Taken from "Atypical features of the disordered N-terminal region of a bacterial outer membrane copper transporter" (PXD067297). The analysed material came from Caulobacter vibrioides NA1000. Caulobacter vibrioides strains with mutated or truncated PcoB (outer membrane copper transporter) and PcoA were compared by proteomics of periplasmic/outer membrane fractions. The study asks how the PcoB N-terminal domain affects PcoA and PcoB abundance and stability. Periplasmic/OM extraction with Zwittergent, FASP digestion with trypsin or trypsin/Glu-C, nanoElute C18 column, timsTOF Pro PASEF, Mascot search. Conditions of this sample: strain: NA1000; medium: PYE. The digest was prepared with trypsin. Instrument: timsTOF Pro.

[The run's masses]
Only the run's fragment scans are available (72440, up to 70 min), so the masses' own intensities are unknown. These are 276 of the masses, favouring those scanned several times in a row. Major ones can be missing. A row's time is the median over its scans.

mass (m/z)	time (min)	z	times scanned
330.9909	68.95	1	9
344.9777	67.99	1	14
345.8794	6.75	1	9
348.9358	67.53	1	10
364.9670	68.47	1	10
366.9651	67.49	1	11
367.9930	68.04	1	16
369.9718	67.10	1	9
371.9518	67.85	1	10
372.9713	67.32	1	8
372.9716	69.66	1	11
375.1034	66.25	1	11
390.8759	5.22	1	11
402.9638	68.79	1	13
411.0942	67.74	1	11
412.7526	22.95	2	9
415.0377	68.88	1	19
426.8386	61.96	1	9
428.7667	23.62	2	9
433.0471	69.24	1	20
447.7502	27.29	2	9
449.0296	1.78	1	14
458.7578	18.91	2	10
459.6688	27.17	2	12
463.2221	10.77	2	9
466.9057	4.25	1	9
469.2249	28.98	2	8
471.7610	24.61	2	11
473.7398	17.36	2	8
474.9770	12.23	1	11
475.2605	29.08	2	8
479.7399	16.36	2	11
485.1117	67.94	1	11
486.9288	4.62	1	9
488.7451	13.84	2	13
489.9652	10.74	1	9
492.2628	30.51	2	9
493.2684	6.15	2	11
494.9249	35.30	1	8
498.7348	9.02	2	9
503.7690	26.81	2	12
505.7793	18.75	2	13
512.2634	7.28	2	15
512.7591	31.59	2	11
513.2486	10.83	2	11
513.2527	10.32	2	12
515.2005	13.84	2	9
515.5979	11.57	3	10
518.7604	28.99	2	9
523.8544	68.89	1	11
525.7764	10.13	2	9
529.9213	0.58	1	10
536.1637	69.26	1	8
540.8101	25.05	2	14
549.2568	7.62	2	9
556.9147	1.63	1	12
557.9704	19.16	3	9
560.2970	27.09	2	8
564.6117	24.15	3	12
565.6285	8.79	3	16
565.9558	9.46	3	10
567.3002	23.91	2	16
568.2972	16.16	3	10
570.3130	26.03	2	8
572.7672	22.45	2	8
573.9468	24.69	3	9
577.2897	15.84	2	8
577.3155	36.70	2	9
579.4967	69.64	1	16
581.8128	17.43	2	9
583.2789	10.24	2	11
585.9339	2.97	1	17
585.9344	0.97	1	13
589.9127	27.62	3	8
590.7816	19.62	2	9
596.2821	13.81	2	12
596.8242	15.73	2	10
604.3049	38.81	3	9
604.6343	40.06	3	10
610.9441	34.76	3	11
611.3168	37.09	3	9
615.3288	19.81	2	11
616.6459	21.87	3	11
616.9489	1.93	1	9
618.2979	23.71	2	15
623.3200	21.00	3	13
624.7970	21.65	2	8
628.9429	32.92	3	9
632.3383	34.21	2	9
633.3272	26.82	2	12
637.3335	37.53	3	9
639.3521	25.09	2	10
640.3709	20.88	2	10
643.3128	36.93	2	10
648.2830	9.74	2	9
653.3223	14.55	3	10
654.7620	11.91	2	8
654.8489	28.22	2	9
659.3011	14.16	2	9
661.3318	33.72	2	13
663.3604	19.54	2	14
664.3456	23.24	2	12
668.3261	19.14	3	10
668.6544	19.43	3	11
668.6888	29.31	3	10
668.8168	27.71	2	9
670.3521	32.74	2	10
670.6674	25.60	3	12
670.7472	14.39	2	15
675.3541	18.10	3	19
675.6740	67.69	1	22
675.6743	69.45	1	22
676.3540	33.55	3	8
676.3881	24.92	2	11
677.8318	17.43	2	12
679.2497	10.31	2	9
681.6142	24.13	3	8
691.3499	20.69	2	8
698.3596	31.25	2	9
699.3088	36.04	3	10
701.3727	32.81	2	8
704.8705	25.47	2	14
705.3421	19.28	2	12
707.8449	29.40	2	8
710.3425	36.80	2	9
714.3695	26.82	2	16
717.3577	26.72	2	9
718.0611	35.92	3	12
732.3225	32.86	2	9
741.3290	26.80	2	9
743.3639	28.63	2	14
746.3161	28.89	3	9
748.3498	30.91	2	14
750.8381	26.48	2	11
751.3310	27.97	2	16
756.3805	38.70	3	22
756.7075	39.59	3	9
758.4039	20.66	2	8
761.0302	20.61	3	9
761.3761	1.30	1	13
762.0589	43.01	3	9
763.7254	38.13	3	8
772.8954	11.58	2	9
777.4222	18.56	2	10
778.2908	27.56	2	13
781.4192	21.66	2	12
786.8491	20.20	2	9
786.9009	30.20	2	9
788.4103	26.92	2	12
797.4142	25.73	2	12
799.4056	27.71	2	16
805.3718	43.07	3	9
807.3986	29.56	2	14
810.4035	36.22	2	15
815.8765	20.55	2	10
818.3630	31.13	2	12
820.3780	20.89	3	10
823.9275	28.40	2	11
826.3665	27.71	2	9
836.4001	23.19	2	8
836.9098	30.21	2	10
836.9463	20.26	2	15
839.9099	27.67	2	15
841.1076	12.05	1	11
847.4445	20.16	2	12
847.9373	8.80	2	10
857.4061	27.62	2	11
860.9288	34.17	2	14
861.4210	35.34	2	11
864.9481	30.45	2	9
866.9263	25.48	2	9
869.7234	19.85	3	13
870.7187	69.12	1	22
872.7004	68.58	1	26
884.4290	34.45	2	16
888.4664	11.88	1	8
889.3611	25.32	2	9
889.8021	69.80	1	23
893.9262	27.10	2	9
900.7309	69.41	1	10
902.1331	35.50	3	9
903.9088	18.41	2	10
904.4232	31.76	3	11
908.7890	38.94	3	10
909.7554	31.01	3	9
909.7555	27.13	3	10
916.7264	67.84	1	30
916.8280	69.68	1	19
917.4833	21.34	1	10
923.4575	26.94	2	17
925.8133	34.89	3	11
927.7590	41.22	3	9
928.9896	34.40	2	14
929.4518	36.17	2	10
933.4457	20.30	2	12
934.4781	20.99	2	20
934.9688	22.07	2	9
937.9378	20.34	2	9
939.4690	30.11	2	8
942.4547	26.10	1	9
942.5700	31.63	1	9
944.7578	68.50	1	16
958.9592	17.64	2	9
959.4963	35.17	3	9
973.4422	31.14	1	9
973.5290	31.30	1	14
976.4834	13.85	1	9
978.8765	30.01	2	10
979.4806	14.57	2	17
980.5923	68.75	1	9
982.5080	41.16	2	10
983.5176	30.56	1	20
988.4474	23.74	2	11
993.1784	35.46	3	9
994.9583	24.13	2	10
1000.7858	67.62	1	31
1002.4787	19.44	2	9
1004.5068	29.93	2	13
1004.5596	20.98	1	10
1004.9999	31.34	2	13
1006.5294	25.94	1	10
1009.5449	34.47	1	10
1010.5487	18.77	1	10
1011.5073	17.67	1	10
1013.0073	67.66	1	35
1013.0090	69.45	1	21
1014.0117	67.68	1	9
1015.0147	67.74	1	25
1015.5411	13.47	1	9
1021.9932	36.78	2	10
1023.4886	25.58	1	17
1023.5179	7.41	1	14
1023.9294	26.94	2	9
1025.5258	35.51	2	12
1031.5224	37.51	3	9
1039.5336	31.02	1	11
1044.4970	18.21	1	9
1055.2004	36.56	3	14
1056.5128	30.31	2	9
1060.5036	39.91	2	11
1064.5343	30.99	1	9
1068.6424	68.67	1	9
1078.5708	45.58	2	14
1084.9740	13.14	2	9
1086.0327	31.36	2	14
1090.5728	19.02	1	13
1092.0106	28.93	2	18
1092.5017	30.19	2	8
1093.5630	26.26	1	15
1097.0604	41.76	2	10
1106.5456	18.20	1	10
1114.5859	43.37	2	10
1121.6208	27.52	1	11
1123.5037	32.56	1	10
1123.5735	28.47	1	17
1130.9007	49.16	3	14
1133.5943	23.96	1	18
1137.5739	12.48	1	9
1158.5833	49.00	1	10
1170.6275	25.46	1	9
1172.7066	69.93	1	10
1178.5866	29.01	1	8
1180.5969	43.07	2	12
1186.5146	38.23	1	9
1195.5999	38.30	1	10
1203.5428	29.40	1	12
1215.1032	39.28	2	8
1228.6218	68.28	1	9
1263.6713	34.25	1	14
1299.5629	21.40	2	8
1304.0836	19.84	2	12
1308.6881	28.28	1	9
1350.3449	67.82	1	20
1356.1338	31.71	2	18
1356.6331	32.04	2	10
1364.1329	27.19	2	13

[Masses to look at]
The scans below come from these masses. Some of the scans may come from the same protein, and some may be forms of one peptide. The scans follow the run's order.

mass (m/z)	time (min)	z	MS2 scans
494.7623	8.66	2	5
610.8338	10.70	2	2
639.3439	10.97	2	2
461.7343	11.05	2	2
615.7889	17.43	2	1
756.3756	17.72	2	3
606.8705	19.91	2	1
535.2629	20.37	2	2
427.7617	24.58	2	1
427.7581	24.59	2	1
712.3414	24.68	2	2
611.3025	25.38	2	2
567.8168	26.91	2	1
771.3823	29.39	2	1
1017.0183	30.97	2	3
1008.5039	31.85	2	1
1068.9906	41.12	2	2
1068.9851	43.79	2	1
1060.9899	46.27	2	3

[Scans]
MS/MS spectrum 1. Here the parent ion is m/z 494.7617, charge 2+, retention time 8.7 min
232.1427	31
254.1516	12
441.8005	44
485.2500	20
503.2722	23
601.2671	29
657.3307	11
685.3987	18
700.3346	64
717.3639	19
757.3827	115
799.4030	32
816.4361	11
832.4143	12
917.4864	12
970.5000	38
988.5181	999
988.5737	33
Best hit: ATVVDRDGR (confidence 99%)
Source protein: Uncharacterized protein (CCNA_00519, A0A0H3C615)
Annotation:
232.1427 y2
254.1516 b3-H2O
503.2722 y4
601.2671 y5-NH3
700.3346 y6-NH3
717.3639 y6
757.3827 b7
799.4030 y7-NH3
816.4361 y7
917.4864 y8
988.5181 parent

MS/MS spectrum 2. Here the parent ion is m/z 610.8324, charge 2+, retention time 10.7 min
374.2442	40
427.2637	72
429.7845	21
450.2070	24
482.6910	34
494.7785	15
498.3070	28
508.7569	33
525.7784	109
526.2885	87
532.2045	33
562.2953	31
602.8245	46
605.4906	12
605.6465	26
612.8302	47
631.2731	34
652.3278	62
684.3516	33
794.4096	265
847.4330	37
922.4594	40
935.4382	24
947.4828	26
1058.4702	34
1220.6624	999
Best hit: AVKQAAYDVQK (confidence 99%)
Source protein: Uncharacterized protein (CCNA_00519, A0A0H3C615)
Annotation:
374.2442 y3
427.2637 b4
498.3070 b5
525.7784 y9²⁺
652.3278 y5
794.4096 y7
847.4330 b8
922.4594 y8
1220.6624 parent

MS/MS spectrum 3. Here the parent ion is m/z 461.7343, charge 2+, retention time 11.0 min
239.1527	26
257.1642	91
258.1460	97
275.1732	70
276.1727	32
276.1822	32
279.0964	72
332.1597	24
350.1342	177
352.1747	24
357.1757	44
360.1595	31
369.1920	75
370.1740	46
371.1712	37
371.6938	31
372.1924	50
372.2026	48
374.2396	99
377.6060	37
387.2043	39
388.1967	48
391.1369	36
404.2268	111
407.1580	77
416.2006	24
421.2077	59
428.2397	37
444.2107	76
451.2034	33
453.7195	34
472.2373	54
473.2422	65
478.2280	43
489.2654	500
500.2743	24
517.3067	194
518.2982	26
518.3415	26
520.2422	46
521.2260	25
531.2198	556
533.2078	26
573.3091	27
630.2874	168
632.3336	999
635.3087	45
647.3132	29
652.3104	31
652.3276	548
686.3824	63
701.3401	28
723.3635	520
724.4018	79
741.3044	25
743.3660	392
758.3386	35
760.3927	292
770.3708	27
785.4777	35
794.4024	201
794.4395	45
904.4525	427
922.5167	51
Relative to scan 2, this peptide measures about 298.20 Da lighter. Recurring here: scan 2's y3, y5 and y7.
Best hit: QAAYDVQK (confidence 99%)
Source protein: Uncharacterized protein (CCNA_00519, A0A0H3C615)
Annotation:
258.1460 y2-NH3
275.1732 y2
350.1342 internal AYD
374.2396 y3
472.2373 y4-NH3
489.2654 y4
531.2198 b5-H2O
630.2874 b6-H2O
635.3087 y5-NH3
652.3276 y5
723.3635 y6
758.3386 b7-H2O
794.4024 y7
Likely co-fragmented peptide: YQDIQTR, 2+, precursor 462.23. Ions: y3 404.2268, b3 407.1580, y4 517.3067, b4 520.2422, y5 632.3336, y6 760.3927

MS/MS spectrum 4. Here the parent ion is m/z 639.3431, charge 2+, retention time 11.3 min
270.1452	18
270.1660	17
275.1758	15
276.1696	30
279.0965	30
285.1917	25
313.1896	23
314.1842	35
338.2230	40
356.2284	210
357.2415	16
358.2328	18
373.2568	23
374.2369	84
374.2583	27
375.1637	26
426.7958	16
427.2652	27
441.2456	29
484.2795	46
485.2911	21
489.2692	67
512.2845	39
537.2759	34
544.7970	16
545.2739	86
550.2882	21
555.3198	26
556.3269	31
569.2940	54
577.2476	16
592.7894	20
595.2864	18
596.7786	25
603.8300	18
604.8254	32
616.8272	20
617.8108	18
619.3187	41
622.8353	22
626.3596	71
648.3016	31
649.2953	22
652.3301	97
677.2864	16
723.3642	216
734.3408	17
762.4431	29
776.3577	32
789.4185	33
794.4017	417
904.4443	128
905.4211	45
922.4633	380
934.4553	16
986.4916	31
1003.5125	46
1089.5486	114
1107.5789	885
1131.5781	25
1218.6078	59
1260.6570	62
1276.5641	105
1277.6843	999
Against scan 2, the neutral mass is about 57.02 Da heavier. The peaks in common include that scan's y3, y5, y7 and y8. Moved by the same mass: scan 2's b4 to 484.2795, b5 to 555.3198, b8 to 904.4443.
Best hit: AVK(cam)QAAYDVQK (confidence 90%)
Source protein: Uncharacterized protein (CCNA_00519, A0A0H3C615)
Annotation:
275.1758 y2
279.0965 internal YD
285.1917 internal VK(cam)
338.2230 b3-H2O
356.2284 b3
374.2369 y3
484.2795 b4
489.2692 y4
555.3198 b5
603.8300 y10²⁺
626.3596 b6
652.3301 y5
723.3642 y6
789.4185 b7
794.4017 y7
904.4443 b8
905.4211 y8-NH3
922.4633 y8
986.4916 b9-NH3
1003.5125 b9
1089.5486 y9-H2O
1107.5789 y9
1131.5781 b10
1277.6843 parent

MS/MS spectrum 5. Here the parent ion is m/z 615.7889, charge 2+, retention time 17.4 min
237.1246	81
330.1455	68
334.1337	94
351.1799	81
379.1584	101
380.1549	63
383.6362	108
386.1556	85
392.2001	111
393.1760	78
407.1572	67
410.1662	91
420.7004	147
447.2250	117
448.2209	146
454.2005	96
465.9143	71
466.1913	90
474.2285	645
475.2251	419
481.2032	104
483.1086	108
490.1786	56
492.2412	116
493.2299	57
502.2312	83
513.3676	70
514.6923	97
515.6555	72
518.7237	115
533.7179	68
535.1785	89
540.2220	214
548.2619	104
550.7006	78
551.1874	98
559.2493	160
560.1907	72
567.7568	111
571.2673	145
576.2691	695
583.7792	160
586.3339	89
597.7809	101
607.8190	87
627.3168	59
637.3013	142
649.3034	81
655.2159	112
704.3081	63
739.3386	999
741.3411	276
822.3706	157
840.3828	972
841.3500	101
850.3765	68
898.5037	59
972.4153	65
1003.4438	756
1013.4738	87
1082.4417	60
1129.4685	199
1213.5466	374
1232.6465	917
Best hit: LNYTYTQDGR (confidence 99%)
Source protein: TonB-dependent receptor (CCNA_01047, A0A0H3C715)
Annotation:
330.1455 y3-NH3
379.1584 internal NYT
393.1760 internal YTQ
420.7004 y7²⁺
474.2285 b4-H2O
475.2251 y4
492.2412 b4
493.2299 y8-H2O²⁺
502.2312 y8²⁺
559.2493 y9²⁺
576.2691 y5
637.3013 b5-H2O
739.3386 y6
822.3706 y7-H2O
840.3828 y7
1003.4438 y8

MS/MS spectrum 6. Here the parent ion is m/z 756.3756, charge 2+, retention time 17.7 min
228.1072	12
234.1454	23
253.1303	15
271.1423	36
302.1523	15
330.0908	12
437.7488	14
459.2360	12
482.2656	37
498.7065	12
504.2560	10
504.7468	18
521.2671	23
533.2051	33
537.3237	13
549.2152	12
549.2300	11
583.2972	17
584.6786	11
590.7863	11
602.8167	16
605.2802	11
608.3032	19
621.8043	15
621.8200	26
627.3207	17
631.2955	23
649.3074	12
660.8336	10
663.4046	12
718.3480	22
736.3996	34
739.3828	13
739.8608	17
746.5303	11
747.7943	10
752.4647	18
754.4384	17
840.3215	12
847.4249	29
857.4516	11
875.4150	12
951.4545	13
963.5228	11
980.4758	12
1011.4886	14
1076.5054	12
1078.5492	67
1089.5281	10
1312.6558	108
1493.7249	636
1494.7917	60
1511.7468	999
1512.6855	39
Compared with scan 3, this peptide measures about 589.28 Da heavier. Shifted by that mass: that scan's y3 to 963.5228 (y8 here), y4 to 1078.5492 (y9 here), y6 to 1312.6558 (y11 here).
Best hit: QAAYDVQKSTWSK (confidence 99%)
Source protein: Uncharacterized protein (CCNA_00519, A0A0H3C615)
Annotation:
234.1454 y2
253.1303 b3-H2O
271.1423 b3
482.2656 y8²⁺
521.2671 y4
549.2300 b5
608.3032 y5
631.2955 b11-NH3²⁺
736.3996 y6
847.4249 y7-NH3
963.5228 y8
1078.5492 y9
1312.6558 y11
1511.7468 parent

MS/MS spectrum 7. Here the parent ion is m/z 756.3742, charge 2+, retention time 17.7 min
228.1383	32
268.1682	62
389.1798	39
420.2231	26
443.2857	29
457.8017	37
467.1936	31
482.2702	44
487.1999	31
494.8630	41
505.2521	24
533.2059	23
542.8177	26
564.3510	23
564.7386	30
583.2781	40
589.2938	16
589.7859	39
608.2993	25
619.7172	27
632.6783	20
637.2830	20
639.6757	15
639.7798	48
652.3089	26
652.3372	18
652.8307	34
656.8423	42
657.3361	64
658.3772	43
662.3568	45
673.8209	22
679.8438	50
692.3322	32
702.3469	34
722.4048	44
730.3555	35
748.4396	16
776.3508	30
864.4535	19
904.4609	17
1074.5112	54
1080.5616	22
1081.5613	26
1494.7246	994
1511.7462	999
Best hit: QAAYDVQKSTWSK (confidence 90%)
Source protein: Uncharacterized protein (CCNA_00519, A0A0H3C615)
Annotation:
420.2231 y3
482.2702 y8²⁺
608.2993 y5
656.8423 y11²⁺
776.3508 b7
864.4535 y7
904.4609 b8
1074.5112 b10-H2O
1511.7462 parent

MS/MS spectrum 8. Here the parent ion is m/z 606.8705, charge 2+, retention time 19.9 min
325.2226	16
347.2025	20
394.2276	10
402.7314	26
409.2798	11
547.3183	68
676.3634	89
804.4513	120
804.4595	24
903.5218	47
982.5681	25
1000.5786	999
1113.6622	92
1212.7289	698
Best hit: VLPVKESIATR (confidence 99%)
Source protein: Uncharacterized protein (CCNA_00519, A0A0H3C615)
Annotation:
325.2226 internal PVK
347.2025 y3
402.7314 y7²⁺
409.2798 b4
547.3183 y5
676.3634 y6
804.4595 y7
903.5218 y8
982.5681 y9-H2O
1000.5786 y9
1113.6622 y10
1212.7289 parent

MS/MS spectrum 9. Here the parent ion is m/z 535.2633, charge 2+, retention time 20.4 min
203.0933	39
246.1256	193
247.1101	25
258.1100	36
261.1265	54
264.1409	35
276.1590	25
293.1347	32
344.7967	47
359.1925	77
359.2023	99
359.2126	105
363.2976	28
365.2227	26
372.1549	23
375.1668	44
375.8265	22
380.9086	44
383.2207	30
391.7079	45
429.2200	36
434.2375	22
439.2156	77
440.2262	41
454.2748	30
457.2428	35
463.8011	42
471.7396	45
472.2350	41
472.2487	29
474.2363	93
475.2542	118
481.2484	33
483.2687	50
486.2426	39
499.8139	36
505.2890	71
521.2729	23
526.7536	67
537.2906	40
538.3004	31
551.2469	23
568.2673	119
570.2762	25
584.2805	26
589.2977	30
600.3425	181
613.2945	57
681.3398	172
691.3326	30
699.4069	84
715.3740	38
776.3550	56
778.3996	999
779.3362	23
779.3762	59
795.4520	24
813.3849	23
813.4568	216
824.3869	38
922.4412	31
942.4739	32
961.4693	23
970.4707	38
Best hit: QYPIEYEK (confidence 99%)
Source protein: TonB-dependent receptor (CCNA_01047, A0A0H3C715)
Annotation:
276.1590 y2
372.1549 b3-NH3
439.2156 y3
526.7536 parent-NH3²⁺
568.2673 y4
613.2945 b5-H2O
681.3398 y5
776.3550 b6-H2O
778.3996 y6

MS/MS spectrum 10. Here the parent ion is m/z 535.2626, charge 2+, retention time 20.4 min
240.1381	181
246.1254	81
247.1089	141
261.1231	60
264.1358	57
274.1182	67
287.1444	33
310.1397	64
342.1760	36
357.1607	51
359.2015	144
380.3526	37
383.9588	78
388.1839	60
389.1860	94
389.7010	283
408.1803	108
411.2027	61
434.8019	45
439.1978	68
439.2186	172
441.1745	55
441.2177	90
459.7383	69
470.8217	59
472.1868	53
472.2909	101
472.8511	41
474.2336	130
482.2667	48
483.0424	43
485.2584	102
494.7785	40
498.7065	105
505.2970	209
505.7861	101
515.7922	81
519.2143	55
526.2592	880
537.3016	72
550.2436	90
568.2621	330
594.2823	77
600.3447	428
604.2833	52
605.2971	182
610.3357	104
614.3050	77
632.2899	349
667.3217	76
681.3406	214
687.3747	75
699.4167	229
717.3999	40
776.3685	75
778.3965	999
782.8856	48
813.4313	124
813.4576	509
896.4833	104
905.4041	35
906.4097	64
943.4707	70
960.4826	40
The same precursor as scan 9 and at about the same time. Shared peaks include scan 9's y3, y4, y5 and y6.
Best hit: QYPIEYEK (confidence 95%)
Source protein: TonB-dependent receptor (CCNA_01047, A0A0H3C715)
Annotation:
264.1358 a2
274.1182 b2-H2O
389.1860 b3
389.7010 y6²⁺
439.2186 y3
526.2592 parent-H2O²⁺
550.2436 y4-H2O
568.2621 y4
632.2899 internal PIEYE
681.3406 y5
776.3685 b6-H2O
778.3965 y6
905.4041 b7-H2O

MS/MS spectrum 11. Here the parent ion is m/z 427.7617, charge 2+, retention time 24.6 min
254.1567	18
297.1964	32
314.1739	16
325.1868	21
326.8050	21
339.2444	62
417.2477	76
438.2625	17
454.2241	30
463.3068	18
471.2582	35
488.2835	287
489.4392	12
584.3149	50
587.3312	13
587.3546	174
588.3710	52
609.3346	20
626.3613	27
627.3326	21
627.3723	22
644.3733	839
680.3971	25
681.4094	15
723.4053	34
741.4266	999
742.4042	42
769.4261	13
Best hit: LPGVAIER (confidence 90%)
Source protein: TonB-dependent receptor (CCNA_01047, A0A0H3C715)
Annotation:
314.1739 y6-NH3²⁺
325.1868 internal PGVA
417.2477 y3
471.2582 y4-NH3
488.2835 y4
587.3546 y5
626.3613 y6-H2O
644.3733 y6
680.3971 b7
723.4053 y7-H2O
741.4266 y7

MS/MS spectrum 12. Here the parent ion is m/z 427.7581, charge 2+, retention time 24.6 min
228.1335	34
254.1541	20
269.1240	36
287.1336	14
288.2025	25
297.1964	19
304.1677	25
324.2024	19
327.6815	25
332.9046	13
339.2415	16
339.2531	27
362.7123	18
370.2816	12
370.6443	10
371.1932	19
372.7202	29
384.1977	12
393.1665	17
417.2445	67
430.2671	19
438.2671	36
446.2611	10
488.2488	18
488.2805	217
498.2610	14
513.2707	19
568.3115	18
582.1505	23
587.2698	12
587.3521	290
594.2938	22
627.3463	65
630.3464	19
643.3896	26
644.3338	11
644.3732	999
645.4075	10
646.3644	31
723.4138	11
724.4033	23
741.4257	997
The same precursor as scan 11 and at about the same time. Shared peaks include scan 11's y3, y4, y5, y6 and y7.
Best hit: LPGVAIER (confidence 99%)
Source protein: TonB-dependent receptor (CCNA_01047, A0A0H3C715)
Annotation:
228.1335 internal GVA
287.1336 y2-NH3
417.2445 y3
438.2671 b5
488.2805 y4
587.3521 y5
627.3463 y6-NH3
644.3732 y6
723.4138 y7-H2O
724.4033 y7-NH3
741.4257 y7

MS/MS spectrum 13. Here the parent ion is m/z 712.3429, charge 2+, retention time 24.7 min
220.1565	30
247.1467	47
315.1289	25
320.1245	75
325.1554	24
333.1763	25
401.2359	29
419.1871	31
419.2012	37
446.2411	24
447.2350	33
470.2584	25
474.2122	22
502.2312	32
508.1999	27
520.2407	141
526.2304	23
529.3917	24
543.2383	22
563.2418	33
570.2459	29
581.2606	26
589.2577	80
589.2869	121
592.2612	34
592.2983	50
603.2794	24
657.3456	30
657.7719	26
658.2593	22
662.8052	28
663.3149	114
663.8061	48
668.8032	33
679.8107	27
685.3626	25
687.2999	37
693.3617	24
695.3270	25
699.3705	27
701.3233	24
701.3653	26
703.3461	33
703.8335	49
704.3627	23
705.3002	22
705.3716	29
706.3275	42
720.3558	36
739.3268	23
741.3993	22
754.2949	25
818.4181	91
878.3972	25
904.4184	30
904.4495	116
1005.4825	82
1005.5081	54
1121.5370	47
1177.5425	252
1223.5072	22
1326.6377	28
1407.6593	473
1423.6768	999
Best hit: VFGDTSLNSGGVDR (confidence 90%)
Source protein: TonB-dependent receptor (CCNA_01047, A0A0H3C715)
Annotation:
247.1467 b2
320.1245 internal FGD
419.1871 b4
446.2411 y4
502.2312 b5-H2O
520.2407 b5
589.2577 b6-H2O
589.2869 y12²⁺
662.8052 y13²⁺
687.2999 y7-NH3
703.3461 parent-H2O²⁺
703.8335 parent-NH3²⁺
720.3558 b7
904.4184 b9-NH3
904.4495 y9
1005.5081 y10
1177.5425 y12
1423.6768 parent

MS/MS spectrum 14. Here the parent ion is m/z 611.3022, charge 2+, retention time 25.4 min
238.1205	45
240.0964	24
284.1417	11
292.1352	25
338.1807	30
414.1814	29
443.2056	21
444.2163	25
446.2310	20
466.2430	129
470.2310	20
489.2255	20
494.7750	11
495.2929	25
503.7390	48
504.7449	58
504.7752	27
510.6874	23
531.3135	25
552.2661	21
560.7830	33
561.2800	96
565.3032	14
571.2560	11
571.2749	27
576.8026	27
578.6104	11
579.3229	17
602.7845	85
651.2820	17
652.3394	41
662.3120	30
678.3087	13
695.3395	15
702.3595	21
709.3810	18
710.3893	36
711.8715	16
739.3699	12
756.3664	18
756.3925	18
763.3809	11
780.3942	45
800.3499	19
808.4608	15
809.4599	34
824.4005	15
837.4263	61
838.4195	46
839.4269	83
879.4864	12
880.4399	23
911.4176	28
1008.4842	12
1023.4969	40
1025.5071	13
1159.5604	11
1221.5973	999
Best hit: TPWGQSVGAYR (confidence 99%)
Source protein: TonB-dependent receptor (CCNA_01047, A0A0H3C715)
Annotation:
338.1807 y2
466.2430 y4
503.7390 y9-NH3²⁺
552.2661 b5-H2O
560.7830 y10²⁺
565.3032 y5
602.7845 parent-NH3²⁺
652.3394 y6
756.3664 b7
763.3809 y7-NH3
780.3942 y7
837.4263 y8
1023.4969 y9
1221.5973 parent

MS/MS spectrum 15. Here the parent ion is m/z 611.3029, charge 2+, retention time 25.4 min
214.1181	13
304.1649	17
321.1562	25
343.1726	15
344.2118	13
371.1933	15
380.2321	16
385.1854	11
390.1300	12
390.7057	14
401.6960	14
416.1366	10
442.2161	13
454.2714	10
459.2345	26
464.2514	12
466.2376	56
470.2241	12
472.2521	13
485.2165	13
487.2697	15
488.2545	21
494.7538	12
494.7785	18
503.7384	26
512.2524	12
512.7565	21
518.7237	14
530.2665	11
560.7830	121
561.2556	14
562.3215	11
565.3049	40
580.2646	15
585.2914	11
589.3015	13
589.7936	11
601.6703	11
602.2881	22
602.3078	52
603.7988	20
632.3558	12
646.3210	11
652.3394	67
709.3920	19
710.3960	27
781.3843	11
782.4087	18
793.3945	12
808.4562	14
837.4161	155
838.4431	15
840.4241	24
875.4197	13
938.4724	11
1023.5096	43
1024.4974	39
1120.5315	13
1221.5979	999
Same precursor as scan 14 and at about the same time. The peaks in common include that scan's y4, y5, y6, y8, y9 and y10²⁺.
Best hit: TPWGQSVGAYR (confidence 99%)
Source protein: TonB-dependent receptor (CCNA_01047, A0A0H3C715)
Annotation:
321.1562 y2-NH3
385.1854 b3
390.7057 y7²⁺
442.2161 b4
466.2376 y4
503.7384 y9-NH3²⁺
512.2524 y9²⁺
560.7830 y10²⁺
565.3049 y5
602.3078 parent-H2O²⁺
652.3394 y6
837.4161 y8
1023.5096 y9
1120.5315 y10
1221.5979 parent

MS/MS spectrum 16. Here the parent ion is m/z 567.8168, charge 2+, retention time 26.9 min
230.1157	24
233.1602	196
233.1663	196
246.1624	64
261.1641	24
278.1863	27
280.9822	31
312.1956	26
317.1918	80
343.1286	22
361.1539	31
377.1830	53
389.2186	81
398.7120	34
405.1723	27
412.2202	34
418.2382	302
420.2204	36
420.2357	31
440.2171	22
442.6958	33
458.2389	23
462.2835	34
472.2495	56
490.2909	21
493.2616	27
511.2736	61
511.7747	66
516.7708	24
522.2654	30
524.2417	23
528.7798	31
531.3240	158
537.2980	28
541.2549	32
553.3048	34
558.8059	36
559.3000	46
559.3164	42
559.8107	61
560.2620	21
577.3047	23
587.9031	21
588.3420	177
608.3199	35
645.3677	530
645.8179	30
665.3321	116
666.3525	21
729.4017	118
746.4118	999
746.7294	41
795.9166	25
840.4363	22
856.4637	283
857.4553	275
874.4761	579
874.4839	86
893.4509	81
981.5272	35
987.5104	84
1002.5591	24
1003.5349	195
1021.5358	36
Best hit: LFQTGGLTAAR (confidence 99%)
Source protein: TonB-dependent receptor (CCNA_01047, A0A0H3C715)
Annotation:
233.1663 a2
261.1641 b2
317.1918 y3
377.1830 internal FQT
389.2186 b3
418.2382 y4
472.2495 b4-H2O
511.2736 y10²⁺
511.7747 y10²⁺+i
531.3240 y5
558.8059 parent-H2O²⁺
559.3000 parent-NH3²⁺
588.3420 y6
645.3677 y7
729.4017 y8-NH3
746.4118 y8
856.4637 y9-H2O
857.4553 y9-NH3
874.4761 y9
1003.5349 y10-H2O
1021.5358 y10

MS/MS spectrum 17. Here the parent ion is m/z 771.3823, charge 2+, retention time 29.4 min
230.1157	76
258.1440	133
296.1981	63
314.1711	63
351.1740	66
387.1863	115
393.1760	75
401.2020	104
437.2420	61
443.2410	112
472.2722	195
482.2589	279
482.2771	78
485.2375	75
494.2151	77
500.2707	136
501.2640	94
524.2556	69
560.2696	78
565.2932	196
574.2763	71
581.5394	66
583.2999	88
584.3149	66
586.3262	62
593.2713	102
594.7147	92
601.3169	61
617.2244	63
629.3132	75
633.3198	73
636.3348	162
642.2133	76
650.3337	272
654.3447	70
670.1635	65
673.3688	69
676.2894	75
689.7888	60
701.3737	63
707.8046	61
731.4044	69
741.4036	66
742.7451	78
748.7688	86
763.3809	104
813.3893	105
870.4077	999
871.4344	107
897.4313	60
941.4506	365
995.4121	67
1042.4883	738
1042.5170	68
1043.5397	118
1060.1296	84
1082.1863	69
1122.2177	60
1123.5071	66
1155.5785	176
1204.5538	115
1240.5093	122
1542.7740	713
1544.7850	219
Best hit: VGETITAGYAMATTR (confidence 90%)
Source protein: TonB-dependent receptor (CCNA_01047, A0A0H3C715)
Annotation:
258.1440 a3
387.1863 b4
393.1760 internal TAGY
401.2020 internal GETI
472.2722 a5
482.2589 b5-H2O
500.2707 b5
583.2999 b6-H2O
601.3169 b6
650.3337 y6
654.3447 b7-H2O
813.3893 y7
870.4077 y8
941.4506 y9
1042.4883 y10
1155.5785 y11

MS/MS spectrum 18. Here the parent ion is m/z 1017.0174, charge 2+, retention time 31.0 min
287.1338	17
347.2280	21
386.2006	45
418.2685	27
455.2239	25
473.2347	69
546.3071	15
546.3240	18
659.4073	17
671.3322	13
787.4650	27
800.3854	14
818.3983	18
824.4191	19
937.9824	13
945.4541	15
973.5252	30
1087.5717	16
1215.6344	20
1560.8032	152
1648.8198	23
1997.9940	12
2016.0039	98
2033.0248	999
Best hit: ASQVSPTFQNGEQIQASLK (confidence 99%)
Source protein: Uncharacterized protein (CCNA_00519, A0A0H3C615)
Annotation:
287.1338 b3
347.2280 y3
386.2006 b4
418.2685 y4
455.2239 b5-H2O
473.2347 b5
546.3240 y5
659.4073 y6
671.3322 b7
787.4650 y7
800.3854 b8-H2O
818.3983 b8
824.4191 y15²⁺
937.9824 y17²⁺
973.5252 y9
1087.5717 y10
1215.6344 y11
1560.8032 y14
2033.0248 parent

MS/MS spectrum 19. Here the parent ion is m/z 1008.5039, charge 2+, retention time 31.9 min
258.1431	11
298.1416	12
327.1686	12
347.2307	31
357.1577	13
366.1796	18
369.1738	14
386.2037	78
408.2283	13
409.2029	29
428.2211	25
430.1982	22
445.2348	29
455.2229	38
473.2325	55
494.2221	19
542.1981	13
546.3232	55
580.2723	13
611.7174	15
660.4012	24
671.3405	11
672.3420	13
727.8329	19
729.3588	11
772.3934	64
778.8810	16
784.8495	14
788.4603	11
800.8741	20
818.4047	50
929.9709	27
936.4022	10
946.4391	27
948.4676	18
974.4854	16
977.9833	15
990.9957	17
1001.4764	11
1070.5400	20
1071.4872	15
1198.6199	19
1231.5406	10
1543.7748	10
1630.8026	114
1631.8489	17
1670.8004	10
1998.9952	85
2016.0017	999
Best hit: ASQVSPTFQN(-nh3)GEQIQASLK (confidence 25%); or ASQVSPTFQNGEQ(-nh3)IQASLK (confidence 10%); or something else (confidence 65%)
Source protein: Uncharacterized protein (CCNA_00519, A0A0H3C615), if the peptide is right
Annotation for the leading candidate:
347.2307 y3
369.1738 b4-NH3
386.2037 b4
455.2229 b5-H2O
473.2325 b5
546.3232 y5
671.3405 b7
772.3934 y14²⁺
818.4047 b8
1070.5400 y10
1198.6199 y11
1543.7748 y14
1630.8026 y15
2016.0017 parent

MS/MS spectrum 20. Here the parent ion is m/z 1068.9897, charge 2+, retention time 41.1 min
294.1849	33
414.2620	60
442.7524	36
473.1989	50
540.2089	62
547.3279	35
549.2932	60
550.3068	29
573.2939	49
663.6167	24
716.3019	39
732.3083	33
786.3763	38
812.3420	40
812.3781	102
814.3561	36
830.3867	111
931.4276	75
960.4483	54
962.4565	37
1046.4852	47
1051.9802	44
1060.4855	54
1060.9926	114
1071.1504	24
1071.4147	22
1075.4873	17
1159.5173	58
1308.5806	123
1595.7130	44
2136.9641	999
Best hit: QEMVNNIFSNPSYATM(ox)FK (confidence 90%)
Source protein: Uncharacterized protein (CCNA_00519, A0A0H3C615)
Annotation:
716.3019 b6
931.4276 y16-H2O²⁺
960.4483 y8
1159.5173 b10-H2O
1308.5806 y11
1595.7130 b14
2136.9641 parent

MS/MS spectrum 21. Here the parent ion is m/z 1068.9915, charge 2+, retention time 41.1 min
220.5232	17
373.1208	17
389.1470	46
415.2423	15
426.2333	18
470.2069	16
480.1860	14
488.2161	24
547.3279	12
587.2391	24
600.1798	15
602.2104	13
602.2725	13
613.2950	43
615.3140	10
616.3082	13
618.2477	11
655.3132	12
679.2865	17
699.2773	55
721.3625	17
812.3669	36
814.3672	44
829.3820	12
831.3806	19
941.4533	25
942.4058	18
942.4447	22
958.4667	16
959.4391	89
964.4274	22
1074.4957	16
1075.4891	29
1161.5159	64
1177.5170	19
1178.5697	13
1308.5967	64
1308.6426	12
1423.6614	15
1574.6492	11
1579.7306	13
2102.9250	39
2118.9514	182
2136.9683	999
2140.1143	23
Best hit: QEMVNNIFSNPSYATM(ox)FK (confidence 90%)
Source protein: Uncharacterized protein (CCNA_00519, A0A0H3C615)
Annotation:
389.1470 b3
470.2069 b4-H2O
488.2161 b4
613.2950 y5
699.2773 b6-NH3
812.3669 b7-NH3
829.3820 b7
942.4447 y8-H2O
959.4391 b8-NH3
1074.4957 y9
1161.5159 y10
1177.5170 b10
1308.5967 y11
2136.9683 parent

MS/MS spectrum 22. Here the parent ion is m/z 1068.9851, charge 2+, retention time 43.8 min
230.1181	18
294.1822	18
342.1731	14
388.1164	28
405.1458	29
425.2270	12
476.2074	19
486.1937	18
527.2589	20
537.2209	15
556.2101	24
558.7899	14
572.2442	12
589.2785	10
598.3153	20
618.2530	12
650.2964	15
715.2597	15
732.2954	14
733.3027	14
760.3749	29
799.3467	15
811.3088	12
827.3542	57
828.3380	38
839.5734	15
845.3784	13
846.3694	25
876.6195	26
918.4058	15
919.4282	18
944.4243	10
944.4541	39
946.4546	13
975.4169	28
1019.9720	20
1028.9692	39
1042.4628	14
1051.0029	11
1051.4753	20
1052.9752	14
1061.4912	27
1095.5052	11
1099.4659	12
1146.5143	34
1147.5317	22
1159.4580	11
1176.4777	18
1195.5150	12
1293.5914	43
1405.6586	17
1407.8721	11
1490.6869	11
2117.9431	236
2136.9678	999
Best hit: QEM(ox)VNNIFSNPSYATMFK (confidence 90%)
Source protein: Uncharacterized protein (CCNA_00519, A0A0H3C615)
Annotation:
230.1181 a2
294.1822 y2
388.1164 b3-NH3
405.1458 b3
425.2270 y3
486.1937 b4-H2O
618.2530 b5
715.2597 b6-NH3
732.2954 b6
760.3749 y6
845.3784 b7
944.4541 y8
975.4169 b8-NH3
1061.4912 b9-H2O
1176.4777 b10-NH3
1405.6586 y12
2136.9678 parent

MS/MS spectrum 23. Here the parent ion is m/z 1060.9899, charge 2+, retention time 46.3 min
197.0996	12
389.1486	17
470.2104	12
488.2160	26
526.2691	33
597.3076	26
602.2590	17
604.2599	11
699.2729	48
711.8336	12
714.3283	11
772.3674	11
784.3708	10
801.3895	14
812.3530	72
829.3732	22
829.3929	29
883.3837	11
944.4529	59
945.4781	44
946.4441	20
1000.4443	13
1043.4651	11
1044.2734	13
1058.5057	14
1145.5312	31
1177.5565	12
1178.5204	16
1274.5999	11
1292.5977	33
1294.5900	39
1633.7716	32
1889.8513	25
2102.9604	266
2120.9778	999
Against scan 22, the neutral mass is about 15.99 Da lighter. Shared peaks include scan 22's y8. Moved by the same mass: scan 22's b3 to 389.1486, b5 to 602.2590, b7 to 829.3929.
Best hit: QEMVNNIFSNPSYATMFK (confidence 99%)
Source protein: Uncharacterized protein (CCNA_00519, A0A0H3C615)
Annotation:
389.1486 b3
470.2104 b4-H2O
488.2160 b4
526.2691 y4
597.3076 y5
602.2590 b5
699.2729 b6-NH3
801.3895 a7
812.3530 b7-NH3
829.3929 b7
944.4529 y8
1058.5057 y9
1145.5312 y10
1274.5999 b11
1292.5977 y11
1633.7716 y14
2120.9778 parent

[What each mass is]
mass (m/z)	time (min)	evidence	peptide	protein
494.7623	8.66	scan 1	ATVVDRDGR	Uncharacterized protein (A0A0H3C615)
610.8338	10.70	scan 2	AVKQAAYDVQK	Uncharacterized protein (A0A0H3C615)
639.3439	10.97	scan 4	AVK(cam)QAAYDVQK	Uncharacterized protein (A0A0H3C615)
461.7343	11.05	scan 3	QAAYDVQK	Uncharacterized protein (A0A0H3C615)
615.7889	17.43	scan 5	LNYTYTQDGR	TonB-dependent receptor (A0A0H3C715)
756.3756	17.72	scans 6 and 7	QAAYDVQKSTWSK	Uncharacterized protein (A0A0H3C615)
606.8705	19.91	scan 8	VLPVKESIATR	Uncharacterized protein (A0A0H3C615)
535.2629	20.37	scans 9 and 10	QYPIEYEK	TonB-dependent receptor (A0A0H3C715)
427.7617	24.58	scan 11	LPGVAIER	TonB-dependent receptor (A0A0H3C715)
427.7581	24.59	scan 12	LPGVAIER	TonB-dependent receptor (A0A0H3C715)
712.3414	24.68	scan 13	VFGDTSLNSGGVDR	TonB-dependent receptor (A0A0H3C715)
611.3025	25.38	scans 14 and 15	TPWGQSVGAYR	TonB-dependent receptor (A0A0H3C715)
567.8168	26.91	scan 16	LFQTGGLTAAR	TonB-dependent receptor (A0A0H3C715)
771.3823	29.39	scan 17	VGETITAGYAMATTR	TonB-dependent receptor (A0A0H3C715)
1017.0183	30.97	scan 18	ASQVSPTFQNGEQIQASLK	Uncharacterized protein (A0A0H3C615)
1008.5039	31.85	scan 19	ASQVSPTFQN(-nh3)GEQIQASLK (only a guess)	Uncharacterized protein (A0A0H3C615), if the peptide is right
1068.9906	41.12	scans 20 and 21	QEMVNNIFSNPSYATM(ox)FK	Uncharacterized protein (A0A0H3C615)
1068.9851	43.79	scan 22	QEM(ox)VNNIFSNPSYATMFK	Uncharacterized protein (A0A0H3C615)
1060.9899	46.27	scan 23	QEMVNNIFSNPSYATMFK	Uncharacterized protein (A0A0H3C615)

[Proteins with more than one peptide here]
- Scans 1, 2, 3, 4, 6, 7, 8, 18, 20, 21, 22 and 23: 7 peptides of Uncharacterized protein (CCNA_00519, A0A0H3C615). These scans cover residues 66-84, 127-144, 170-194 and 328-338 of its 358 residues. Scan 19 may belong here too.
- Scans 5, 9, 10, 11, 12, 13, 14, 15, 16 and 17: 7 peptides of TonB-dependent receptor (CCNA_01047, A0A0H3C715). These scans cover residues 92-99, 365-374, 408-418, 550-564, 704-717, 817-827 and 883-890 of its 903 residues.